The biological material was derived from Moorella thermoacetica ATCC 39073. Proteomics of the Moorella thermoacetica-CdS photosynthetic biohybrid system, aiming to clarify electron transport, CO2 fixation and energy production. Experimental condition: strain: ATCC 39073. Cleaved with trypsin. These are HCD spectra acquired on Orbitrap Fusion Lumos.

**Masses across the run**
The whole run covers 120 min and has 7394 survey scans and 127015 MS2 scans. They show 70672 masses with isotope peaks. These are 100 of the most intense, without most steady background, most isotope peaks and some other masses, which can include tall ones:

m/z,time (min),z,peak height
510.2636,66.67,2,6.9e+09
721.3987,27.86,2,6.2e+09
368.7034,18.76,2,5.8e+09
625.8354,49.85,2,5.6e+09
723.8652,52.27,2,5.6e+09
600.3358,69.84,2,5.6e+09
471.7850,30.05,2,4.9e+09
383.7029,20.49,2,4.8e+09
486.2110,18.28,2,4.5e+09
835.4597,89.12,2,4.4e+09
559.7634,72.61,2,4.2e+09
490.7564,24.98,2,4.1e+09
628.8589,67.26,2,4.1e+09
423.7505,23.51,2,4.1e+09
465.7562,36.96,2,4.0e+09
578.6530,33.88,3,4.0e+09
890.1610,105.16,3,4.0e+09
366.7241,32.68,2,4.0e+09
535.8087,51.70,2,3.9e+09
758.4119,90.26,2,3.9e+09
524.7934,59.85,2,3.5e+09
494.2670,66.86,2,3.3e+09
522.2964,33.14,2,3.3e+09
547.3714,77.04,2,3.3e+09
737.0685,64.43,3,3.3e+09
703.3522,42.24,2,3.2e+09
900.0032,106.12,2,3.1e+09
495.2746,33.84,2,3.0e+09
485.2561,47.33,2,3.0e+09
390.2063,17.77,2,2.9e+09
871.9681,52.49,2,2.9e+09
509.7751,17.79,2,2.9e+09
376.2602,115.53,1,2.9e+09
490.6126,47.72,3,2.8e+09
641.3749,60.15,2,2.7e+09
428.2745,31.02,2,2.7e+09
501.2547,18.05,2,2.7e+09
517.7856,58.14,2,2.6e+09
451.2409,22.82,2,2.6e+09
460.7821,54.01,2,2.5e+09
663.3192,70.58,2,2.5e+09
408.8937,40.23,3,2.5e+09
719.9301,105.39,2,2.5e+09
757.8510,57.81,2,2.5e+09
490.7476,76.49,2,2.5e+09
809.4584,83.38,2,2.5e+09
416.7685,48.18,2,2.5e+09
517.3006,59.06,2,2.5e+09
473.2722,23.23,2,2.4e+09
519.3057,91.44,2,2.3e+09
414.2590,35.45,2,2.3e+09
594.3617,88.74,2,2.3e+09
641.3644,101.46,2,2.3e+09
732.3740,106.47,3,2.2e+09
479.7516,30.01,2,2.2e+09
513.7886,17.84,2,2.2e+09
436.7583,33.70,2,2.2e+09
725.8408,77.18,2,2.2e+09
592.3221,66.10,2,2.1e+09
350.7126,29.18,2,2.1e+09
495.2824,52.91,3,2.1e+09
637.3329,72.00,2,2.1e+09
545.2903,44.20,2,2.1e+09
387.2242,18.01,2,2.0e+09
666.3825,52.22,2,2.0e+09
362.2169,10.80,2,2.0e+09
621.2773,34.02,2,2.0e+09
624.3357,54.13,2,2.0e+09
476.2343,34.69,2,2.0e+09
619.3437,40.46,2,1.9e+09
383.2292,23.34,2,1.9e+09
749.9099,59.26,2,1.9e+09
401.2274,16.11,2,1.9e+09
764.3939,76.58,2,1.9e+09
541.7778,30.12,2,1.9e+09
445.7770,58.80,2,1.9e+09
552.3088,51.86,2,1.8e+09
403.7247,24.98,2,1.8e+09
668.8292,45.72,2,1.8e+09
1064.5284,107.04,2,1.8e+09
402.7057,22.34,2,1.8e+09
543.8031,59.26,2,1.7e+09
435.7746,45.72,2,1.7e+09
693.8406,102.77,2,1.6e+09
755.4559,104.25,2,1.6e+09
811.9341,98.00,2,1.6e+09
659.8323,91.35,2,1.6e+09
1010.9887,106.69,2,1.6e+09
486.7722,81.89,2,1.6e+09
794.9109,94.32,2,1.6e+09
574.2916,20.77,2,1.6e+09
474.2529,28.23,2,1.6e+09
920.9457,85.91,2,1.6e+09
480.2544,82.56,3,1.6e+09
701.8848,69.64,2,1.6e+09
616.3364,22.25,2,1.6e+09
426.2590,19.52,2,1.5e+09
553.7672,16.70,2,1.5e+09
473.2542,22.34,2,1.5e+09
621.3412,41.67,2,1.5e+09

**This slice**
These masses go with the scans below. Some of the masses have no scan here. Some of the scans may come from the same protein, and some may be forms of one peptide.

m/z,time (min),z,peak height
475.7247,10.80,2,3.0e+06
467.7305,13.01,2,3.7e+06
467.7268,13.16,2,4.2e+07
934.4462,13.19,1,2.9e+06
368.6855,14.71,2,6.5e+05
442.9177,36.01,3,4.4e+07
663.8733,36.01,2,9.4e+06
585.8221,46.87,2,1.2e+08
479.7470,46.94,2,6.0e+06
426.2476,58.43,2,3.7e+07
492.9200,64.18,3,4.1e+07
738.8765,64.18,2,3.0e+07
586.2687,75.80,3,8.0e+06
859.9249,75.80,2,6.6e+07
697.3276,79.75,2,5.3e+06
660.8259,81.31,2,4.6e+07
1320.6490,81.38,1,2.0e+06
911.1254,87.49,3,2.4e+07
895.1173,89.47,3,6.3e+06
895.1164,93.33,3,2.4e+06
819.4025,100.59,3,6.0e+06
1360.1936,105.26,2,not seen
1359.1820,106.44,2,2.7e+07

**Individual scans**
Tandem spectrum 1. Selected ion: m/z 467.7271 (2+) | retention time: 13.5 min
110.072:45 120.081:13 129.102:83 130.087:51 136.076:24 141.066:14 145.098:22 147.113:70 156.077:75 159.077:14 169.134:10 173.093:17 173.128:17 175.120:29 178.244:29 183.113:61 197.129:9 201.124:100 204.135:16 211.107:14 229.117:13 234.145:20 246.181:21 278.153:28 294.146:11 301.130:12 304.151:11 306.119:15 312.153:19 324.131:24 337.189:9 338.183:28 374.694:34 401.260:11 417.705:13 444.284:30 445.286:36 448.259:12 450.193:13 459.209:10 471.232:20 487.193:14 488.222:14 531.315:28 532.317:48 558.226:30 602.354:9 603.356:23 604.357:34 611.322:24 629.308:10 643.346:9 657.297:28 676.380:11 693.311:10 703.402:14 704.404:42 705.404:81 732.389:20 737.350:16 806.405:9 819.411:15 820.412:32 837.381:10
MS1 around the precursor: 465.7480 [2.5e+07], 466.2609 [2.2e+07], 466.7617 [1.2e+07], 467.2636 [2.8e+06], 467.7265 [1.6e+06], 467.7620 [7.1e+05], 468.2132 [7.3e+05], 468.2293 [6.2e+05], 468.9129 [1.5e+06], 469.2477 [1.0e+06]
Annotation: 110.072 = immonium H | 129.102 = y1-H2O+ | 130.087 = y1-NH3+ | 136.076 = immonium Y | 147.113 = y1+ | 159.077 = a2+ | 278.153 = y2+ | 306.119 = b3-H2O+ | 324.131 = b3+ | 374.694 = y6++ | 448.259 = y4+ | 459.209 = precursor-NH3++ | 471.232 = internal-HYAV | 487.193 = b4+ | 558.226 = b5+ | 611.322 = y5+ | 629.308 = a6+ | 657.297 = b6+
Best hit: GEHYAVMK 0.99
Source protein: Adenosylhomocysteinase (ahcY, Q2RKL5)

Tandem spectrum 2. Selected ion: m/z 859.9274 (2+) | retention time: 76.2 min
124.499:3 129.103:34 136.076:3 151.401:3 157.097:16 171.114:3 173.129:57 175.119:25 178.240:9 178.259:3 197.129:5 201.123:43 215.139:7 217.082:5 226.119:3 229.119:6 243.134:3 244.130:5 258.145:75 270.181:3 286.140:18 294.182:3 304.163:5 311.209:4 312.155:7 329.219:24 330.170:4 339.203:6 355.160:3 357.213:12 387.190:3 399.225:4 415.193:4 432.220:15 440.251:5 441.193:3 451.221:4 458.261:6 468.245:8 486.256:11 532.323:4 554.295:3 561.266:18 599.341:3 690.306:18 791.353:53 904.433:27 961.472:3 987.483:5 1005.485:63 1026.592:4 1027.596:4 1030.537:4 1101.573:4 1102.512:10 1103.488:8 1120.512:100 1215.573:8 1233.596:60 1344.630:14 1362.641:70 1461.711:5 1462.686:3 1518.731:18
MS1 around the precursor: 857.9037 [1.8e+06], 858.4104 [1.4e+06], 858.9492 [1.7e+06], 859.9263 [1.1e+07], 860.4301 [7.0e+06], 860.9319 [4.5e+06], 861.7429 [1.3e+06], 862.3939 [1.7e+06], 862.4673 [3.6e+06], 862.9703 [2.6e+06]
Annotation: 129.103 = internal-GV-CO | 157.097 = internal-GV | 171.114 = internal-LG | 173.129 = a2+ | 175.119 = y1+ | 197.129 = internal-TL-H2O | 201.123 = b2+ | 215.139 = internal-TL | 217.082 = internal-DT | 229.119 = internal-VE | 243.134 = internal-EI | 258.145 = b3+ | 270.181 = internal-LGV | 286.140 = internal-GVE | 304.163 = y2+ | 329.219 = a4+ | 339.203 = b4-H2O+ | 357.213 = b4+ | 399.225 = internal-LGVE | 415.193 = y3-NH3+ | 432.220 = y3+ | 458.261 = a5+ | 468.245 = b5-H2O+ | 486.256 = b5+ | 561.266 = y4+ | 599.341 = b6+ | 690.306 = y5+ | 791.353 = y6+ | 904.433 = y7+ | 987.483 = y8-H2O+ | 1005.485 = y8+ | 1102.512 = y9-H2O+ | 1103.488 = y9-NH3+ | 1120.512 = y9+ | 1233.596 = y10+ | 1344.630 = y11-H2O+ | 1362.641 = y11+ | 1461.711 = y12+ | 1518.731 = y13+
Best hit: SLGVEIDTLTEEQER 0.99
Source protein: Adenosylhomocysteinase (ahcY, Q2RKL5)

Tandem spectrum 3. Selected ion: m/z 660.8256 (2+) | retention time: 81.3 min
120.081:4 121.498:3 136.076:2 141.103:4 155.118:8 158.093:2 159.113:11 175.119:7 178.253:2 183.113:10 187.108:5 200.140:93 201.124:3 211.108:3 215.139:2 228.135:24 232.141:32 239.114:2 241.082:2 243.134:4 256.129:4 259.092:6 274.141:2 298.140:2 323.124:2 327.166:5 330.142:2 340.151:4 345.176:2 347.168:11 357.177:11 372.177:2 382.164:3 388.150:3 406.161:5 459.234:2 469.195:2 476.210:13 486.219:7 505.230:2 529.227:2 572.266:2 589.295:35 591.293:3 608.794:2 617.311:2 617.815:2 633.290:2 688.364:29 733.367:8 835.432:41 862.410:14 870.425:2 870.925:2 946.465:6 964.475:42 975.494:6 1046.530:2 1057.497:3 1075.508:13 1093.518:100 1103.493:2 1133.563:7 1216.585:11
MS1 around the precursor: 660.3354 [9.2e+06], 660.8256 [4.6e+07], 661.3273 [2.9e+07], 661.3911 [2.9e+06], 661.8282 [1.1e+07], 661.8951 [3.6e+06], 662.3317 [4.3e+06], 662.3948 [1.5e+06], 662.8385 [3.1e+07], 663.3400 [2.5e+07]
Annotation: 120.081 = immonium F | 158.093 = y1-NH3+ | 175.119 = y1+ | 200.140 = a2+ | 211.108 = b2-NH3+ | 215.139 = internal-IE-CO | 228.135 = b2+ | 232.141 = y2+ | 241.082 = internal-EE-H2O | 243.134 = internal-IE | 259.092 = internal-EE | 330.142 = y3-NH3+ | 340.151 = b3-NH3+ | 347.168 = y3+ | 357.177 = b3+ | 372.177 = internal-IEE | 388.150 = internal-EEF-H2O | 406.161 = internal-EEF | 469.195 = b4-NH3+ | 476.210 = y4+ | 486.219 = b4+ | 505.230 = internal-EEFV | 572.266 = y5-NH3+ | 589.295 = y5+ | 633.290 = b5+ | 688.364 = y6+ | 835.432 = y7+ | 946.465 = y8-H2O+ | 964.475 = y8+ | 1075.508 = y9-H2O+ | 1093.518 = y9+
Best hit: NIEEFVLEDGR 0.99
Source protein: Adenosylhomocysteinase (ahcY, Q2RKL5)

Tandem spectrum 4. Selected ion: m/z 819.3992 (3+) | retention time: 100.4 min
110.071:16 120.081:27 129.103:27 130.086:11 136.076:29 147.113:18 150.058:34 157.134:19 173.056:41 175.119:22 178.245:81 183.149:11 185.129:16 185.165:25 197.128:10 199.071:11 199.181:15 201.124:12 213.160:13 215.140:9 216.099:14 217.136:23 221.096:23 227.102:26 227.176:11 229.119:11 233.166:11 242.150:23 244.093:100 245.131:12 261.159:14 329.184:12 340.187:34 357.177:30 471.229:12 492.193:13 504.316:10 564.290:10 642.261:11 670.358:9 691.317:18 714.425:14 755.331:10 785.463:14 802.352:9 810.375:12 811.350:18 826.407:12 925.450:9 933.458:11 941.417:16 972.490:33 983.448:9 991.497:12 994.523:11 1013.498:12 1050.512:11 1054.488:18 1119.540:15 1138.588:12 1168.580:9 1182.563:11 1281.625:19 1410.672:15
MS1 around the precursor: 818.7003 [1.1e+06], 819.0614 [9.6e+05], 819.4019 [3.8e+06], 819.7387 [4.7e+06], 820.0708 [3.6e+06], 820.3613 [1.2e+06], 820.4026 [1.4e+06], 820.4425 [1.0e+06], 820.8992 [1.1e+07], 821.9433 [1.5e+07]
Annotation: 110.071 = immonium H | 120.081 = immonium F | 150.058 = y1+ | 173.056 = b2+ | 216.099 = a3+ | 221.096 = y2+ | 242.150 = internal-GAI | 244.093 = b3+ | 329.184 = a4+ | 340.187 = internal-PEL | 357.177 = b4+ | 471.229 = internal-PELM | 691.317 = y6+ | 933.458 = y8+ | 1050.512 = y19++ | 1182.563 = b12+ | 1281.625 = b13+ | 1410.672 = b14+
Best hit: DGAILANAGHFDVEINKPELMAM 0.90
Source protein: Adenosylhomocysteinase (ahcY, Q2RKL5)

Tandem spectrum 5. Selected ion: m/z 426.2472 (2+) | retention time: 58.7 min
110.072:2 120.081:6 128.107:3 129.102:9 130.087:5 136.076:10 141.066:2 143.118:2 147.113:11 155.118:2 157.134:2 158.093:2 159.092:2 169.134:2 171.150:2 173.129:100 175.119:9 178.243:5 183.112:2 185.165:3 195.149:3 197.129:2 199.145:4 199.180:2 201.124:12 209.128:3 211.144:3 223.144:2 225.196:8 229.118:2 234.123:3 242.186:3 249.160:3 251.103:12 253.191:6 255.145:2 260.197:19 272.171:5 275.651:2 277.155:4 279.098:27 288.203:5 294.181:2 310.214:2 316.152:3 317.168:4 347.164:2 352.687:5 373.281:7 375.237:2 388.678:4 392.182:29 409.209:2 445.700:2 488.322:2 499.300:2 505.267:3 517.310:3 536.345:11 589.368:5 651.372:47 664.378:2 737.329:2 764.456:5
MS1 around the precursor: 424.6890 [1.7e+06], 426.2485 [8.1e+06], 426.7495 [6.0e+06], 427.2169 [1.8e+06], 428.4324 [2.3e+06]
Annotation: 129.102 = y1-H2O+ | 130.087 = y1-NH3+ | 136.076 = immonium Y | 147.113 = y1+ | 173.129 = a2+ | 183.112 = b2-H2O+ | 201.124 = b2+ | 229.118 = internal-LD | 242.186 = y2-H2O+ | 249.160 = internal-YL-CO | 251.103 = internal-DY-CO | 260.197 = y2+ | 277.155 = internal-YL | 279.098 = internal-DY | 316.152 = b3+ | 373.281 = y3+ | 392.182 = internal-LDY | 505.267 = internal-LDYL | 536.345 = y4+ | 651.372 = y5+ | 764.456 = y6+
Best hit: SLDYLLK 0.99
Source protein: Adenosylhomocysteinase (ahcY, Q2RKL5)

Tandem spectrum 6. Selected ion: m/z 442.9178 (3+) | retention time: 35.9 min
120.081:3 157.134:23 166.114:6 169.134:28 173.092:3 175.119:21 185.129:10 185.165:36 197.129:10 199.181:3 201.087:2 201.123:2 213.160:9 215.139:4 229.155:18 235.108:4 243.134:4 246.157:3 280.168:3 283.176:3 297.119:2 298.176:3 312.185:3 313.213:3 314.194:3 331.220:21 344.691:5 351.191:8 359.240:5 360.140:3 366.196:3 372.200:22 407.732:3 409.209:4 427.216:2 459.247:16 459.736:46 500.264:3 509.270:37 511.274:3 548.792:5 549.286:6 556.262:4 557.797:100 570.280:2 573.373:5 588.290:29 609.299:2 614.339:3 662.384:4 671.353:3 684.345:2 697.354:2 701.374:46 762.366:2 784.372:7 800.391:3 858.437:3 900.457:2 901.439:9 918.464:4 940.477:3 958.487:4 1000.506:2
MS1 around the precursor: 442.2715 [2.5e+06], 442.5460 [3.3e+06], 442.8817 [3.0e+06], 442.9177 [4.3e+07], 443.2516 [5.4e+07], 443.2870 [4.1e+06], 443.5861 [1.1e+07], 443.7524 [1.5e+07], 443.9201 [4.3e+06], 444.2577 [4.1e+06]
Annotation: 166.114 = y2++ | 169.134 = internal-PV-CO | 175.119 = y1+ | 185.165 = a2+ | 197.129 = internal-PV | 201.123 = internal-VT | 213.160 = b2+ | 215.139 = internal-EI-CO | 243.134 = internal-EI | 280.168 = y4++ | 298.176 = internal-PVT | 314.194 = y2-NH3+ | 331.220 = y2+ | 344.691 = y5++ | 360.140 = internal-TEE | 372.200 = y9+++ | 409.209 = y6++ | 427.216 = internal-PVTE | 459.736 = y7++ | 500.264 = y8-H2O++ | 509.270 = y8++ | 548.792 = y9-H2O++ | 549.286 = y9-NH3++ | 556.262 = internal-PVTEE | 557.797 = y9++ | 614.339 = y10++ | 671.353 = y5-NH3+ | 800.391 = y6-NH3+ | 900.457 = y7-H2O+ | 901.439 = y7-NH3+ | 918.464 = y7+ | 1000.506 = y8-NH3+
Best hit: VLPVTEEIDRR 0.99
Source protein: Adenosylhomocysteinase (ahcY, Q2RKL5)

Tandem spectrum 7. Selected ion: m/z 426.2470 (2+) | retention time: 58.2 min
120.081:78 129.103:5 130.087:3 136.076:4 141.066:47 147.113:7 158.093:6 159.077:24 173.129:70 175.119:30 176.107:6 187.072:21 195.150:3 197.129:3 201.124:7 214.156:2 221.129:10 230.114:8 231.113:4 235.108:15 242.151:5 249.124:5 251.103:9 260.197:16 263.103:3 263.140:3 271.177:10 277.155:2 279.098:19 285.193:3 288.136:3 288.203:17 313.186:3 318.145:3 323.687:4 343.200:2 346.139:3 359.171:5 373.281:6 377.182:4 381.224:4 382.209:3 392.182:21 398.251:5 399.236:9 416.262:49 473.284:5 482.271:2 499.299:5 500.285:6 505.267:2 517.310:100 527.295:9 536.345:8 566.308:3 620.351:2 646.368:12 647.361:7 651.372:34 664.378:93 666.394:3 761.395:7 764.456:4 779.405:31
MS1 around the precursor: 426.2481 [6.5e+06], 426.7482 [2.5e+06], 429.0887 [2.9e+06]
The same precursor as scan 5 and at about the same time. The peaks in common include scan 5's b2+, y1+, y2+, y3+, y4+, y5+ and y6+.
Annotation: 129.103 = y1-H2O+ | 130.087 = y1-NH3+ | 136.076 = immonium Y | 147.113 = y1+ | 173.129 = a2+ | 201.124 = b2+ | 260.197 = y2+ | 373.281 = y3+ | 536.345 = y4+ | 651.372 = y5+ | 764.456 = y6+
Best hit: SLDYLLK 0.95
Source protein: Adenosylhomocysteinase (ahcY, Q2RKL5)

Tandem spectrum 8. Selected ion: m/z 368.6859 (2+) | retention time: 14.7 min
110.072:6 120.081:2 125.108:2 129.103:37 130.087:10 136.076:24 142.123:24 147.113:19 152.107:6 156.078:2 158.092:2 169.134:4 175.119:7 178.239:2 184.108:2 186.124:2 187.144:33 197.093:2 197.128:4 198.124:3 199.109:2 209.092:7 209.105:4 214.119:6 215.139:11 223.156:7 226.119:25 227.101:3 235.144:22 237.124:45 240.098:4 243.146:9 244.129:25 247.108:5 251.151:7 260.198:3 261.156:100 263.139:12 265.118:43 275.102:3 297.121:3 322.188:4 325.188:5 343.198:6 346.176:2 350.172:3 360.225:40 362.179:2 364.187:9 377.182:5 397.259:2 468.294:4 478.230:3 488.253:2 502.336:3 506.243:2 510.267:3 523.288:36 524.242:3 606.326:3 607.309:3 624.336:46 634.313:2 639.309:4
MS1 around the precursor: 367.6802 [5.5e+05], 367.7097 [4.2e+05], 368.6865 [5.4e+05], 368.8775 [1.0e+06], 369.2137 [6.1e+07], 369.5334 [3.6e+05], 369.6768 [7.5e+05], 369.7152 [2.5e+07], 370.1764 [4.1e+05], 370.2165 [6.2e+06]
Annotation: -
Best hit: not identified

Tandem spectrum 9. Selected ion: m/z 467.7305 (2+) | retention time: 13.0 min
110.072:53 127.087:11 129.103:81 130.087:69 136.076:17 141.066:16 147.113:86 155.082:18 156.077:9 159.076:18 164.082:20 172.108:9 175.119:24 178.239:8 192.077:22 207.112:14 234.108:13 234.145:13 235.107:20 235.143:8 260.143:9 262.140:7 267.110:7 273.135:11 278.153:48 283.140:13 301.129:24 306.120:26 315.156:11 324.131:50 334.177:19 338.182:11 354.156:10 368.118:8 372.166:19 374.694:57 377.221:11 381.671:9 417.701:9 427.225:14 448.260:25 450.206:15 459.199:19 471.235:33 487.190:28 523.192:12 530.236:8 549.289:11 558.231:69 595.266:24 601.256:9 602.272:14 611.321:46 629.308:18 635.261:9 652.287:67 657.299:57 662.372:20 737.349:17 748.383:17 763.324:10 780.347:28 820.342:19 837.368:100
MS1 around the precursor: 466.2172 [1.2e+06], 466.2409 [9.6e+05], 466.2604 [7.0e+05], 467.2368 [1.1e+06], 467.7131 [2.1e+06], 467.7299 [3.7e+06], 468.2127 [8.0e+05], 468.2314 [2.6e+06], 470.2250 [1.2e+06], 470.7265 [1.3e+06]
The same precursor as scan 1 and at about the same time. Recurring here: scan 1's b4+, b5+, b6+, y1+, y2+, y4+, y5+ and y6++.
Annotation: 110.072 = immonium H | 129.103 = y1-H2O+ | 130.087 = y1-NH3+ | 136.076 = immonium Y | 147.113 = y1+ | 159.076 = a2+ | 207.112 = internal-YA-CO | 235.107 = internal-YA | 260.143 = y2-H2O+ | 267.110 = internal-EH | 273.135 = internal-HY-CO | 278.153 = y2+ | 301.129 = internal-HY | 306.120 = b3-H2O+ | 324.131 = b3+ | 334.177 = internal-YAV | 372.166 = internal-HYA | 374.694 = y6++ | 377.221 = y3+ | 448.260 = y4+ | 459.199 = a4+ | 471.235 = internal-HYAV | 487.190 = b4+ | 530.236 = a5+ | 558.231 = b5+ | 611.321 = y5+ | 629.308 = a6+ | 657.299 = b6+ | 748.383 = y6+
Best hit: GEHYAVMK 0.90
Source protein: Adenosylhomocysteinase (ahcY, Q2RKL5)

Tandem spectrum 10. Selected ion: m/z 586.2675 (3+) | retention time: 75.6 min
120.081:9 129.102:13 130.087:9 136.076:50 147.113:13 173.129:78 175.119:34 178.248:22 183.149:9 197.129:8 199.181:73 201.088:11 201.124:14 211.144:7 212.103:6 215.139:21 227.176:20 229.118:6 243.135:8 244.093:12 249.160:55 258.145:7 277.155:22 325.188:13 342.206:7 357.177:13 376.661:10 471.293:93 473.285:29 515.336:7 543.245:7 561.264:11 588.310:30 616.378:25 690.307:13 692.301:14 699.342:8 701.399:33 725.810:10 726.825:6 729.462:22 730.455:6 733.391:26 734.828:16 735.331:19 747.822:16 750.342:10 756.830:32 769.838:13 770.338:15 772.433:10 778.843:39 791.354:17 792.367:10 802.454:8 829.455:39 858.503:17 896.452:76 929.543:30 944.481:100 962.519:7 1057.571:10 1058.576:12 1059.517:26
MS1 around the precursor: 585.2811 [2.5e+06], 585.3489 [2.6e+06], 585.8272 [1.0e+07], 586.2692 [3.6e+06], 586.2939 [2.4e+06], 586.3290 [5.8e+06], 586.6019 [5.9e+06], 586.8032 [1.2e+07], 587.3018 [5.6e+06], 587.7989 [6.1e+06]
Annotation: 173.129 = a2+ | 175.119 = y1+ | 201.124 = b2+ | 258.145 = b3+ | 561.264 = y4+ | 690.307 = y5+ | 769.838 = y13-H2O++ | 770.338 = y13-H2O++ M+1 | 778.843 = y13++ | 791.354 = y6+
Best hit: SLGVEIDTLTEEQER, carrying a calcium ion in place of two protons (+37.947 Da) at an undetermined site 0.40; else anything else 0.60
Source protein: Adenosylhomocysteinase (ahcY, Q2RKL5), if the peptide is right

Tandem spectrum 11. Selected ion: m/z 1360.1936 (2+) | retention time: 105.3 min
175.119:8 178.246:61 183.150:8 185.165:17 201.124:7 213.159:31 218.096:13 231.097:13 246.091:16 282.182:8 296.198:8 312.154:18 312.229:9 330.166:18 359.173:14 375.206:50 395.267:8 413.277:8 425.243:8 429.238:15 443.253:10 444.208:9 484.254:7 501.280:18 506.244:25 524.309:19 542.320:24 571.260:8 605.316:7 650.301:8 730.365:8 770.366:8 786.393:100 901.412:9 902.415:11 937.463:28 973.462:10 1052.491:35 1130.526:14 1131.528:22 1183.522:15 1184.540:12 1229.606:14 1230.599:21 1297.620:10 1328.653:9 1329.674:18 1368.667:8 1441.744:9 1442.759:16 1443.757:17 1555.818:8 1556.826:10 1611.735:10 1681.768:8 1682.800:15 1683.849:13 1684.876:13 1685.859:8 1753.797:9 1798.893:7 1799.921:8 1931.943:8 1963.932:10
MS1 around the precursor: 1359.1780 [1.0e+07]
Annotation: 185.165 = a2+ | 213.159 = b2+ | 282.182 = internal-PIA | 312.154 = internal-VTE-H2O | 312.229 = b3+ | 330.166 = internal-VTE | 359.173 = internal-QVM | 375.206 = y3+ | 395.267 = b4-H2O+ | 413.277 = b4+ | 429.238 = internal-VTEV | 443.253 = internal-IVTE | 444.208 = internal-TEVN | 506.244 = y4+ | 524.309 = b5-H2O+ | 542.320 = b5+ | 605.316 = y5+ | 937.463 = y8+ | 973.462 = y18-H2O++ | 1052.491 = y9+ | 1183.522 = y10+ | 1611.735 = y14+ | 1753.797 = y16+ | 1963.932 = y18+
Best hit: VIVTEVNPIAAN(deam)EALMDGFQVMPMK picked at isotope +1 0.65; else VIVTEVNPIAANEALMDGFQVMPMK picked at isotope +2 0.25
Source protein: Adenosylhomocysteinase (ahcY, Q2RKL5)

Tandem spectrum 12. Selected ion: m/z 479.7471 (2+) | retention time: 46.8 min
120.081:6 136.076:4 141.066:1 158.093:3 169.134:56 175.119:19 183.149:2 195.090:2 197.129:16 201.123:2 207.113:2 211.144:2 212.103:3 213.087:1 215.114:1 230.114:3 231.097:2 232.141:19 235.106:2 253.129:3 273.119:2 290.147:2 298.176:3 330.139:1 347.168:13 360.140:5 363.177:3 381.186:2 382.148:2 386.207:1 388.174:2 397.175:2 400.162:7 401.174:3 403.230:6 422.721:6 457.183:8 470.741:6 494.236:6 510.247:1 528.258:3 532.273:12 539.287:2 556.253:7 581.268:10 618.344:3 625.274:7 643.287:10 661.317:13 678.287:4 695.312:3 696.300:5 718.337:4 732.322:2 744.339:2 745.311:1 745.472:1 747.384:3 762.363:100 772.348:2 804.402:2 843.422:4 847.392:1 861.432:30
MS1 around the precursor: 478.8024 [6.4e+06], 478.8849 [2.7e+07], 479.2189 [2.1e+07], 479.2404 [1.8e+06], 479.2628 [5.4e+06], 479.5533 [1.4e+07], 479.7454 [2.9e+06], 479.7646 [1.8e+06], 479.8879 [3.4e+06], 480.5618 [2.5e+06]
Annotation: 158.093 = y1-NH3+ | 169.134 = a2+ | 175.119 = y1+ | 197.129 = b2+ | 201.123 = internal-VT | 213.087 = internal-TE-H2O | 231.097 = internal-TE | 273.119 = y2-NH3+ | 290.147 = y2+ | 298.176 = b3+ | 360.140 = internal-TEE | 386.207 = y3-NH3+ | 403.230 = y3+ | 470.741 = precursor-H2O++ | 532.273 = y4+ | 661.317 = y5+ | 762.363 = y6+ | 843.422 = y7-H2O+ | 861.432 = y7+
Best hit: PVTEEIDR 0.99
Source protein: Adenosylhomocysteinase (ahcY, Q2RKL5)

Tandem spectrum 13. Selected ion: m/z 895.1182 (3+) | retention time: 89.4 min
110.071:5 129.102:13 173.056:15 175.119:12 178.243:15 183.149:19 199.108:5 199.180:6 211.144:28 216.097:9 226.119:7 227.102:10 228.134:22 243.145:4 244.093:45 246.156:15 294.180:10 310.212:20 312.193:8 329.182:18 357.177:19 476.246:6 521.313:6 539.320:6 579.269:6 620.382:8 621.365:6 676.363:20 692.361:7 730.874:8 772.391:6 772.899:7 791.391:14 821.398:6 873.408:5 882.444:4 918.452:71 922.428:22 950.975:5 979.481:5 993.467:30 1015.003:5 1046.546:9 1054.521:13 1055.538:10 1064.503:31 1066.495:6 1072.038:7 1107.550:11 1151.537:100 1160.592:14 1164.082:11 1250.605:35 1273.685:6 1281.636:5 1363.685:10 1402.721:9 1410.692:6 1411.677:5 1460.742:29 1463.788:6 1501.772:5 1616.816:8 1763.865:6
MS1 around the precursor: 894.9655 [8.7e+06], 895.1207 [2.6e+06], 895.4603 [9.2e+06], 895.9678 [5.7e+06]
Against scan 4, this peptide measures about 227.16 Da heavier. Shared peaks include scan 4's b2+, b3+, b4+ and b13+. Moved by the same mass, divided by the ion's charge: that scan's y8+ to 1160.592 (y10+ here), y19++ to 1164.082 (y21++ here).
Annotation: 110.071 = immonium H | 173.056 = b2+ | 175.119 = y1+ | 216.097 = a3+ | 244.093 = b3+ | 246.156 = y2+ | 357.177 = b4+ | 579.269 = y5+ | 692.361 = y6+ | 821.398 = y7+ | 882.444 = y15++ | 918.452 = y8+ | 950.975 = y16++ | 979.481 = y17++ | 1015.003 = y18++ | 1046.546 = y9+ | 1072.038 = y19++ | 1107.550 = y20++ | 1160.592 = y10+ | 1164.082 = y21++ | 1273.685 = y11+ | 1281.636 = b13+ | 1402.721 = y12+ | 1501.772 = y13+ | 1616.816 = y14+ | 1763.865 = y15+
Best hit: DGAILANAGHFDVEINKPELMAMAR 0.99
Source protein: Adenosylhomocysteinase (ahcY, Q2RKL5)
Likely co-fragmented peptide: LNTPLVSAAMDTVTEAR, 2+, precursor 894.96. Ions: 228.134 = b2+ | 329.182 = b3+ | 476.246 = y4+ | 539.320 = b5+ | 676.363 = y6+ | 791.391 = y7+ | 922.428 = y8+ | 993.467 = y9+ | 1064.503 = y10+ | 1151.537 = y11+ | 1250.605 = y12+ | 1363.685 = y13+ | 1460.742 = y14+

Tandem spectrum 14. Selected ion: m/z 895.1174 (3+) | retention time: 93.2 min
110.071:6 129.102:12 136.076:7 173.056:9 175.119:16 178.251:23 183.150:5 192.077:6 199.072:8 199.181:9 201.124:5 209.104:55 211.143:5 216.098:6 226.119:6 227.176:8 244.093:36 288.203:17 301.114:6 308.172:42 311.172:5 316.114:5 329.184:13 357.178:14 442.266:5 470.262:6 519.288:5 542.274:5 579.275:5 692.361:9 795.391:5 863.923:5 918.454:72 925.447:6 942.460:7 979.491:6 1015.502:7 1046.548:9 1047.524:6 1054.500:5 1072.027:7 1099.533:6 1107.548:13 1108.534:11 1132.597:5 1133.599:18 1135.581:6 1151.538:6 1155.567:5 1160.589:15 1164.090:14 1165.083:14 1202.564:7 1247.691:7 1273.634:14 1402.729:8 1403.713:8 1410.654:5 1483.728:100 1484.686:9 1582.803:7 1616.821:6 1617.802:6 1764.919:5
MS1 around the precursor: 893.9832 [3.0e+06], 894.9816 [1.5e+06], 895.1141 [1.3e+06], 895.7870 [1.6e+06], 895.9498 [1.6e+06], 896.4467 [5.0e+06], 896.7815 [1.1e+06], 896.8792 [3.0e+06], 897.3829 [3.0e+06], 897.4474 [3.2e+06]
The same precursor as scan 13, but 4 min later. Recurring here: that scan's y9+, y10+, y12+, y14+, y17++, y19++, y20++ and y21++.
Annotation: 110.071 = immonium H | 173.056 = b2+ | 175.119 = y1+ | 216.098 = a3+ | 244.093 = b3+ | 329.184 = a4+ | 357.178 = b4+ | 442.266 = a5+ | 470.262 = b5+ | 579.275 = y5+ | 692.361 = y6+ | 918.454 = y8+ | 942.460 = y16-NH3++ | 979.491 = y17++ | 1046.548 = y9+ | 1072.027 = y19++ | 1107.548 = y20++ | 1155.567 = y21-NH3++ | 1160.589 = y10+ | 1164.090 = y21++ | 1402.729 = y12+ | 1410.654 = b14+ | 1616.821 = y14+
Best hit: DGAILANAGHFDVEINKPELMAMAR 0.99
Source protein: Adenosylhomocysteinase (ahcY, Q2RKL5)

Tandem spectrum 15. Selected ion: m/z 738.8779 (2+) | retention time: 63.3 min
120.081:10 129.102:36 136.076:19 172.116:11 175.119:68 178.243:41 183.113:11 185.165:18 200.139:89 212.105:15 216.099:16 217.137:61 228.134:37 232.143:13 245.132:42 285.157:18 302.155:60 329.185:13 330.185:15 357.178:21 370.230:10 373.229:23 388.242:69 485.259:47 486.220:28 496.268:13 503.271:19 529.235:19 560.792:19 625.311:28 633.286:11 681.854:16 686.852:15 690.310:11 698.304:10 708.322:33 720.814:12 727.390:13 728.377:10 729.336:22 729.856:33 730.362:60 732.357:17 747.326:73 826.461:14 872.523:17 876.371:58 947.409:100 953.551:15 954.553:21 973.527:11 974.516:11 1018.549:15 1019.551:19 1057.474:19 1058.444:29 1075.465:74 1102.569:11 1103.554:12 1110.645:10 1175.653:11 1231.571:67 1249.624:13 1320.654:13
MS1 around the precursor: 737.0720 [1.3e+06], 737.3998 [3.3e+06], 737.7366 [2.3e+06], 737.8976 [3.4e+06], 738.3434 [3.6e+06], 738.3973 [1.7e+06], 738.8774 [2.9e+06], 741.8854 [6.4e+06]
Against scan 3, this peptide measures about 156.10 Da heavier. Recurring here: that scan's b2+, b3+, b4+, b5+ and y1+. Shifted by that mass: that scan's y2+ to 388.242 (y3+ here), y3+ to 503.271 (y4+ here), y9+ to 1249.624 (y10+ here).
Annotation: 120.081 = immonium F | 175.119 = y1+ | 200.139 = a2+ | 228.134 = b2+ | 329.185 = a3+ | 357.178 = b3+ | 370.230 = y3-H2O+ | 388.242 = y3+ | 485.259 = y4-H2O+ | 486.220 = b4+ | 496.268 = y8++ | 503.271 = y4+ | 560.792 = y9++ | 625.311 = y10++ | 633.286 = b5+ | 681.854 = y11++ | 727.390 = y6-H2O+ | 728.377 = y6-NH3+ | 730.362 = precursor-NH3++ | 732.357 = b6+ | 826.461 = y7-H2O+ | 973.527 = y8-H2O+ | 974.516 = y8-NH3+ | 1102.569 = y9-H2O+ | 1103.554 = y9-NH3+ | 1249.624 = y10+
Best hit: NIEEFVLEDGRR 0.99
Source protein: Adenosylhomocysteinase (ahcY, Q2RKL5)

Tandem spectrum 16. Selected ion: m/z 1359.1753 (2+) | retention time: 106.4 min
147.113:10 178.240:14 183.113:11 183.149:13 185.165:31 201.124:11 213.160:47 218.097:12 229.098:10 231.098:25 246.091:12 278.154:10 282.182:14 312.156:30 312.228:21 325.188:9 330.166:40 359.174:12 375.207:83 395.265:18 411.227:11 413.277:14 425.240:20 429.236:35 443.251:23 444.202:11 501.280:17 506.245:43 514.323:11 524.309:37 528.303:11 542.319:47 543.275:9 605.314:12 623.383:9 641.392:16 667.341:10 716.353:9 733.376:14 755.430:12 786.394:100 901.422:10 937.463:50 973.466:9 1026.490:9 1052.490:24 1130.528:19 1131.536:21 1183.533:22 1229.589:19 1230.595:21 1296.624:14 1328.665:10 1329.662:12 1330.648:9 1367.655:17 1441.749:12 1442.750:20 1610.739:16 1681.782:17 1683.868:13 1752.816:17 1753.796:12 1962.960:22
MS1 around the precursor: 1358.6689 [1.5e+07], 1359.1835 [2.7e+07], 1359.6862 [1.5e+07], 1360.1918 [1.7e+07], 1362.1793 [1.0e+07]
Annotation: 147.113 = y1+ | 183.113 = internal-VT-H2O | 185.165 = a2+ | 201.124 = internal-VT | 213.160 = b2+ | 231.098 = internal-TE | 278.154 = y2+ | 282.182 = internal-PIA | 312.156 = internal-VTE-H2O | 312.228 = b3+ | 325.188 = internal-NPI | 330.166 = internal-VTE | 359.174 = internal-QVM | 375.207 = y3+ | 395.265 = b4-H2O+ | 413.277 = b4+ | 429.236 = internal-VTEV | 443.251 = internal-IVTE | 506.245 = y4+ | 514.323 = a5+ | 524.309 = b5-H2O+ | 542.319 = b5+ | 605.314 = y5+ | 623.383 = b6-H2O+ | 641.392 = b6+ | 716.353 = y6-NH3+ | 733.376 = y6+ | 755.430 = b7+ | 937.463 = y8+ | 973.466 = y18-NH3++ | 1052.490 = y9+ | 1183.533 = y10+ | 1296.624 = y11+ | 1367.655 = y12+ | 1610.739 = y14+ | 1681.782 = y15+ | 1752.816 = y16+ | 1962.960 = y18+
Best hit: VIVTEVNPIAANEALMDGFQVMPMK 0.90
Source protein: Adenosylhomocysteinase (ahcY, Q2RKL5)

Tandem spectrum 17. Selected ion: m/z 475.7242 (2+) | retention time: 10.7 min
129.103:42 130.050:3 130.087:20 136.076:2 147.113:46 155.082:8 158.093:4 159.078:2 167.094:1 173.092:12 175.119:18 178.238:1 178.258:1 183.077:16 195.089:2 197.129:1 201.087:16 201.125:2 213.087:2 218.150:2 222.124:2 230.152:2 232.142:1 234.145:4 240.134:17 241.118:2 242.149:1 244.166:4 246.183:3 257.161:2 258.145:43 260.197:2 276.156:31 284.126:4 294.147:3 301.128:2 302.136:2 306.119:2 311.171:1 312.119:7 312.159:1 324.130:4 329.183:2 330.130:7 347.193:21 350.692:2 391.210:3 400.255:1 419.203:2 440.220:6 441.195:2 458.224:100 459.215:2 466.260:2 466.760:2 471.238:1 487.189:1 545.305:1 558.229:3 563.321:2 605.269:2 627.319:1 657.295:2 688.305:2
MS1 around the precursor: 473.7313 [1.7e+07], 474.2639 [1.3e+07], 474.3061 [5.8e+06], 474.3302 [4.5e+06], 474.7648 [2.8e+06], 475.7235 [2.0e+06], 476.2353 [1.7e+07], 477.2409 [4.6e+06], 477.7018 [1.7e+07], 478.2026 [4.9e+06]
Relative to scan 9, this peptide measures about 15.99 Da heavier. Shared peaks include that scan's b3+, b4+, b5+, b6+ and y1+. Shifted by that mass: that scan's y2+ to 294.147, y5+ to 627.319.
Annotation: 129.103 = y1-H2O+ | 130.087 = y1-NH3+ | 136.076 = immonium Y | 147.113 = y1+ | 159.078 = a2+ | 294.147 = y2+ | 306.119 = b3-H2O+ | 324.130 = b3+ | 400.255 = y4-CH4SO+ | 487.189 = b4+ | 558.229 = b5+ | 563.321 = y5-CH4SO+ | 627.319 = y5+ | 657.295 = b6+
Best hit: GEHYAVM(ox)K 0.99
Source protein: Adenosylhomocysteinase (ahcY, Q2RKL5)

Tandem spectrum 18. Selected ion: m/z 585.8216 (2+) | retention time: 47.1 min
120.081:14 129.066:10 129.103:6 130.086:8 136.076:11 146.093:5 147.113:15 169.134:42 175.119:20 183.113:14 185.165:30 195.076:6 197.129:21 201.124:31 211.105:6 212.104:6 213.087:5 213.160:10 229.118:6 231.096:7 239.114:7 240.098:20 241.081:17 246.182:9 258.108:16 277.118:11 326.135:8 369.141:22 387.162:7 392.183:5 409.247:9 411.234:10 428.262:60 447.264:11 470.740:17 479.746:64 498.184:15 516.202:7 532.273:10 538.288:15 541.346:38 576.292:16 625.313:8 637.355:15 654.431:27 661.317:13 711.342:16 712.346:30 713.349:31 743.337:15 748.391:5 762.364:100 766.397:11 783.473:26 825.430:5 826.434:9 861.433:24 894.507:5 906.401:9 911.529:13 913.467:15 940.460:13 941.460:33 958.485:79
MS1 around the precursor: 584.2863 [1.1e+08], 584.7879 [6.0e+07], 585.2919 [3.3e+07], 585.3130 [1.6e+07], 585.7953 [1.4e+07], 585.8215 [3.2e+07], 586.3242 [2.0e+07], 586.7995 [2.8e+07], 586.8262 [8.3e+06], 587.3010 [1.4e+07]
Compared with scan 6, this peptide measures about 156.10 Da lighter. The peaks in common include scan 6's b2+ and y1+. Moved by the same mass, divided by the ion's charge: that scan's y7+ to 762.364 (y6+ here), y9++ to 479.746 (y8++ here).
Annotation: 175.119 = y1+ | 185.165 = a2+ | 213.160 = b2+ | 470.740 = y8-H2O++ | 479.746 = y8++ | 532.273 = y4+ | 661.317 = y5+ | 762.364 = y6+ | 861.433 = y7+ | 941.460 = y8-NH3+ | 958.485 = y8+
Best hit: VLPVTEEIDR 0.99
Source protein: Adenosylhomocysteinase (ahcY, Q2RKL5)
Likely co-fragmented peptide: EEQEILPGVR, 2+, precursor 585.32. Ions: 428.262 = y4+ | 541.346 = y5+ | 654.431 = y6+ | 783.473 = y7+ | 911.529 = y8+

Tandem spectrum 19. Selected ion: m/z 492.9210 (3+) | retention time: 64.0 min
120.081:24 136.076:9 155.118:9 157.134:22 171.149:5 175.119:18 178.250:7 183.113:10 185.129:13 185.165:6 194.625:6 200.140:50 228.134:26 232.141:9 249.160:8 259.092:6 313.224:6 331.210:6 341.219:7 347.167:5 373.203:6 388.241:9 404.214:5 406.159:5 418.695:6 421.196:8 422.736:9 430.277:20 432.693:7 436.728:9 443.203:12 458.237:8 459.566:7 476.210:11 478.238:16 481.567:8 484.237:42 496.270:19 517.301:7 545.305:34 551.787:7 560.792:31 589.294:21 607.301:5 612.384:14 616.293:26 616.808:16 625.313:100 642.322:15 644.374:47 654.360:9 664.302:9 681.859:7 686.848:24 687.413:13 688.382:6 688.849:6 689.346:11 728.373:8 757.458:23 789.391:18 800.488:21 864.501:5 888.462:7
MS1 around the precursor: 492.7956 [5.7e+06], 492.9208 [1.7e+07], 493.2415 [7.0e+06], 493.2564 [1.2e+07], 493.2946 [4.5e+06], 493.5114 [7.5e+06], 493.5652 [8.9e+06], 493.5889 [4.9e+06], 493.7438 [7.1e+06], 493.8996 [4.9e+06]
Same neutral mass as scan 15, at another charge. Shared peaks include that scan's b2+, y1+, y3+, y8++, y9++, y10++ and y11++.
Annotation: 120.081 = immonium F | 175.119 = y1+ | 194.625 = y3++ | 200.140 = a2+ | 228.134 = b2+ | 373.203 = y6++ | 388.241 = y3+ | 406.159 = internal-EEF | 422.736 = y7++ | 496.270 = y8++ | 551.787 = y9-H2O++ | 560.792 = y9++ | 625.313 = y10++ | 681.859 = y11++ | 728.373 = y6-NH3+
Best hit: NIEEFVLEDGRR 0.99
Source protein: Adenosylhomocysteinase (ahcY, Q2RKL5)

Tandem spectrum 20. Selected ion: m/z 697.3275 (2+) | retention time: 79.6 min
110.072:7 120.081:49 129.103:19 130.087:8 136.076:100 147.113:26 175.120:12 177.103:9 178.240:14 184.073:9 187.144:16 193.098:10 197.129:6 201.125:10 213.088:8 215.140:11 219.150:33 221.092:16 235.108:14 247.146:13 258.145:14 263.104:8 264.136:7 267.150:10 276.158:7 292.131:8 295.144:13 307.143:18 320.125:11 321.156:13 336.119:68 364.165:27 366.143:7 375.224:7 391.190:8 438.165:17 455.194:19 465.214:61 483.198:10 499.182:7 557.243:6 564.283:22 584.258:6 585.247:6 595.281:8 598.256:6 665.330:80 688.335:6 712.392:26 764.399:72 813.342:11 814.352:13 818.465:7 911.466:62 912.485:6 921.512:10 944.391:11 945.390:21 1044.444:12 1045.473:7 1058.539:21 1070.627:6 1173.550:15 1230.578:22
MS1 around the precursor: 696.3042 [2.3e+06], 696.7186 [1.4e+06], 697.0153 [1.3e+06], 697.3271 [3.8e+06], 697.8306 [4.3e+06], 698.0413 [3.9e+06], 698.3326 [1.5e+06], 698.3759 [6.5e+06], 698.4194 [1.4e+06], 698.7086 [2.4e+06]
Annotation: 120.081 = immonium F | 129.103 = y1-H2O+ | 130.087 = y1-NH3+ | 136.076 = immonium Y | 147.113 = y1+ | 193.098 = a2+ | 201.125 = internal-VT | 219.150 = internal-FV-CO | 221.092 = b2+ | 235.108 = internal-DF-CO | 247.146 = internal-FV | 258.145 = internal-VTG | 263.104 = internal-DF | 267.150 = internal-FF-CO | 295.144 = internal-FF | 307.143 = y2+ | 320.125 = internal-GDF | 336.119 = b3+ | 364.165 = y3+ | 465.214 = y4+ | 564.283 = y5+ | 665.330 = y6+ | 764.399 = y7+ | 911.466 = y8+ | 1058.539 = y9+ | 1173.550 = y10+ | 1230.578 = y11+
Best hit: YGDFFVTVTGC(cam)K 0.99
Source protein: Adenosylhomocysteinase (ahcY, Q2RKL5)

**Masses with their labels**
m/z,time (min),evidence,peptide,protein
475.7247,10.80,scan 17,GEHYAVM(ox)K,ahcY
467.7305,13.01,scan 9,GEHYAVMK,ahcY
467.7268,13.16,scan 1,GEHYAVMK,ahcY
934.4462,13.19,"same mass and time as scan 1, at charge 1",GEHYAVMK,ahcY
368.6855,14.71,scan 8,not assigned,-
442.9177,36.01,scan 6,VLPVTEEIDRR,ahcY
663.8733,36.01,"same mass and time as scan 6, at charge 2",VLPVTEEIDRR,ahcY
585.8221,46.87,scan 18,VLPVTEEIDR,ahcY
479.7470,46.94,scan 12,PVTEEIDR,ahcY
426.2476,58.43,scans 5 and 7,SLDYLLK,ahcY
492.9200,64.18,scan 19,NIEEFVLEDGRR,ahcY
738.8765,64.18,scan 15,NIEEFVLEDGRR,ahcY
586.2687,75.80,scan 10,SLGVEIDTLTEEQER with a calcium ion in place of two protons (+37.947 Da); the site is not settled (only a guess),"ahcY, if the peptide is right"
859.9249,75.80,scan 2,SLGVEIDTLTEEQER,ahcY
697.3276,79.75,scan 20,YGDFFVTVTGC(cam)K,ahcY
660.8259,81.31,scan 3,NIEEFVLEDGR,ahcY
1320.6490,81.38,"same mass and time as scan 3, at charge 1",NIEEFVLEDGR,ahcY
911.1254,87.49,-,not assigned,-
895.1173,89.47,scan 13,DGAILANAGHFDVEINKPELMAMAR,ahcY
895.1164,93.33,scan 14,DGAILANAGHFDVEINKPELMAMAR,ahcY
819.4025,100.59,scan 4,DGAILANAGHFDVEINKPELMAM,ahcY
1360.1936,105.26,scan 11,VIVTEVNPIAAN(deam)EALMDGFQVMPMK picked at isotope +1 (uncertain),ahcY
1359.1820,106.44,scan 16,VIVTEVNPIAANEALMDGFQVMPMK,ahcY

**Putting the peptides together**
- Scans 1, 2, 3, 4, 5, 6, 7, 9, 11, 12, 13, 14, 15, 16, 17, 18, 19 and 20: 12 peptides of Adenosylhomocysteinase (ahcY, Q2RKL5). These scans cover residues 233-257, 262-273, 278-310, 318-329, 362-368, 377-387 and 395-409 of its 417 residues. Scan 10 may belong here too.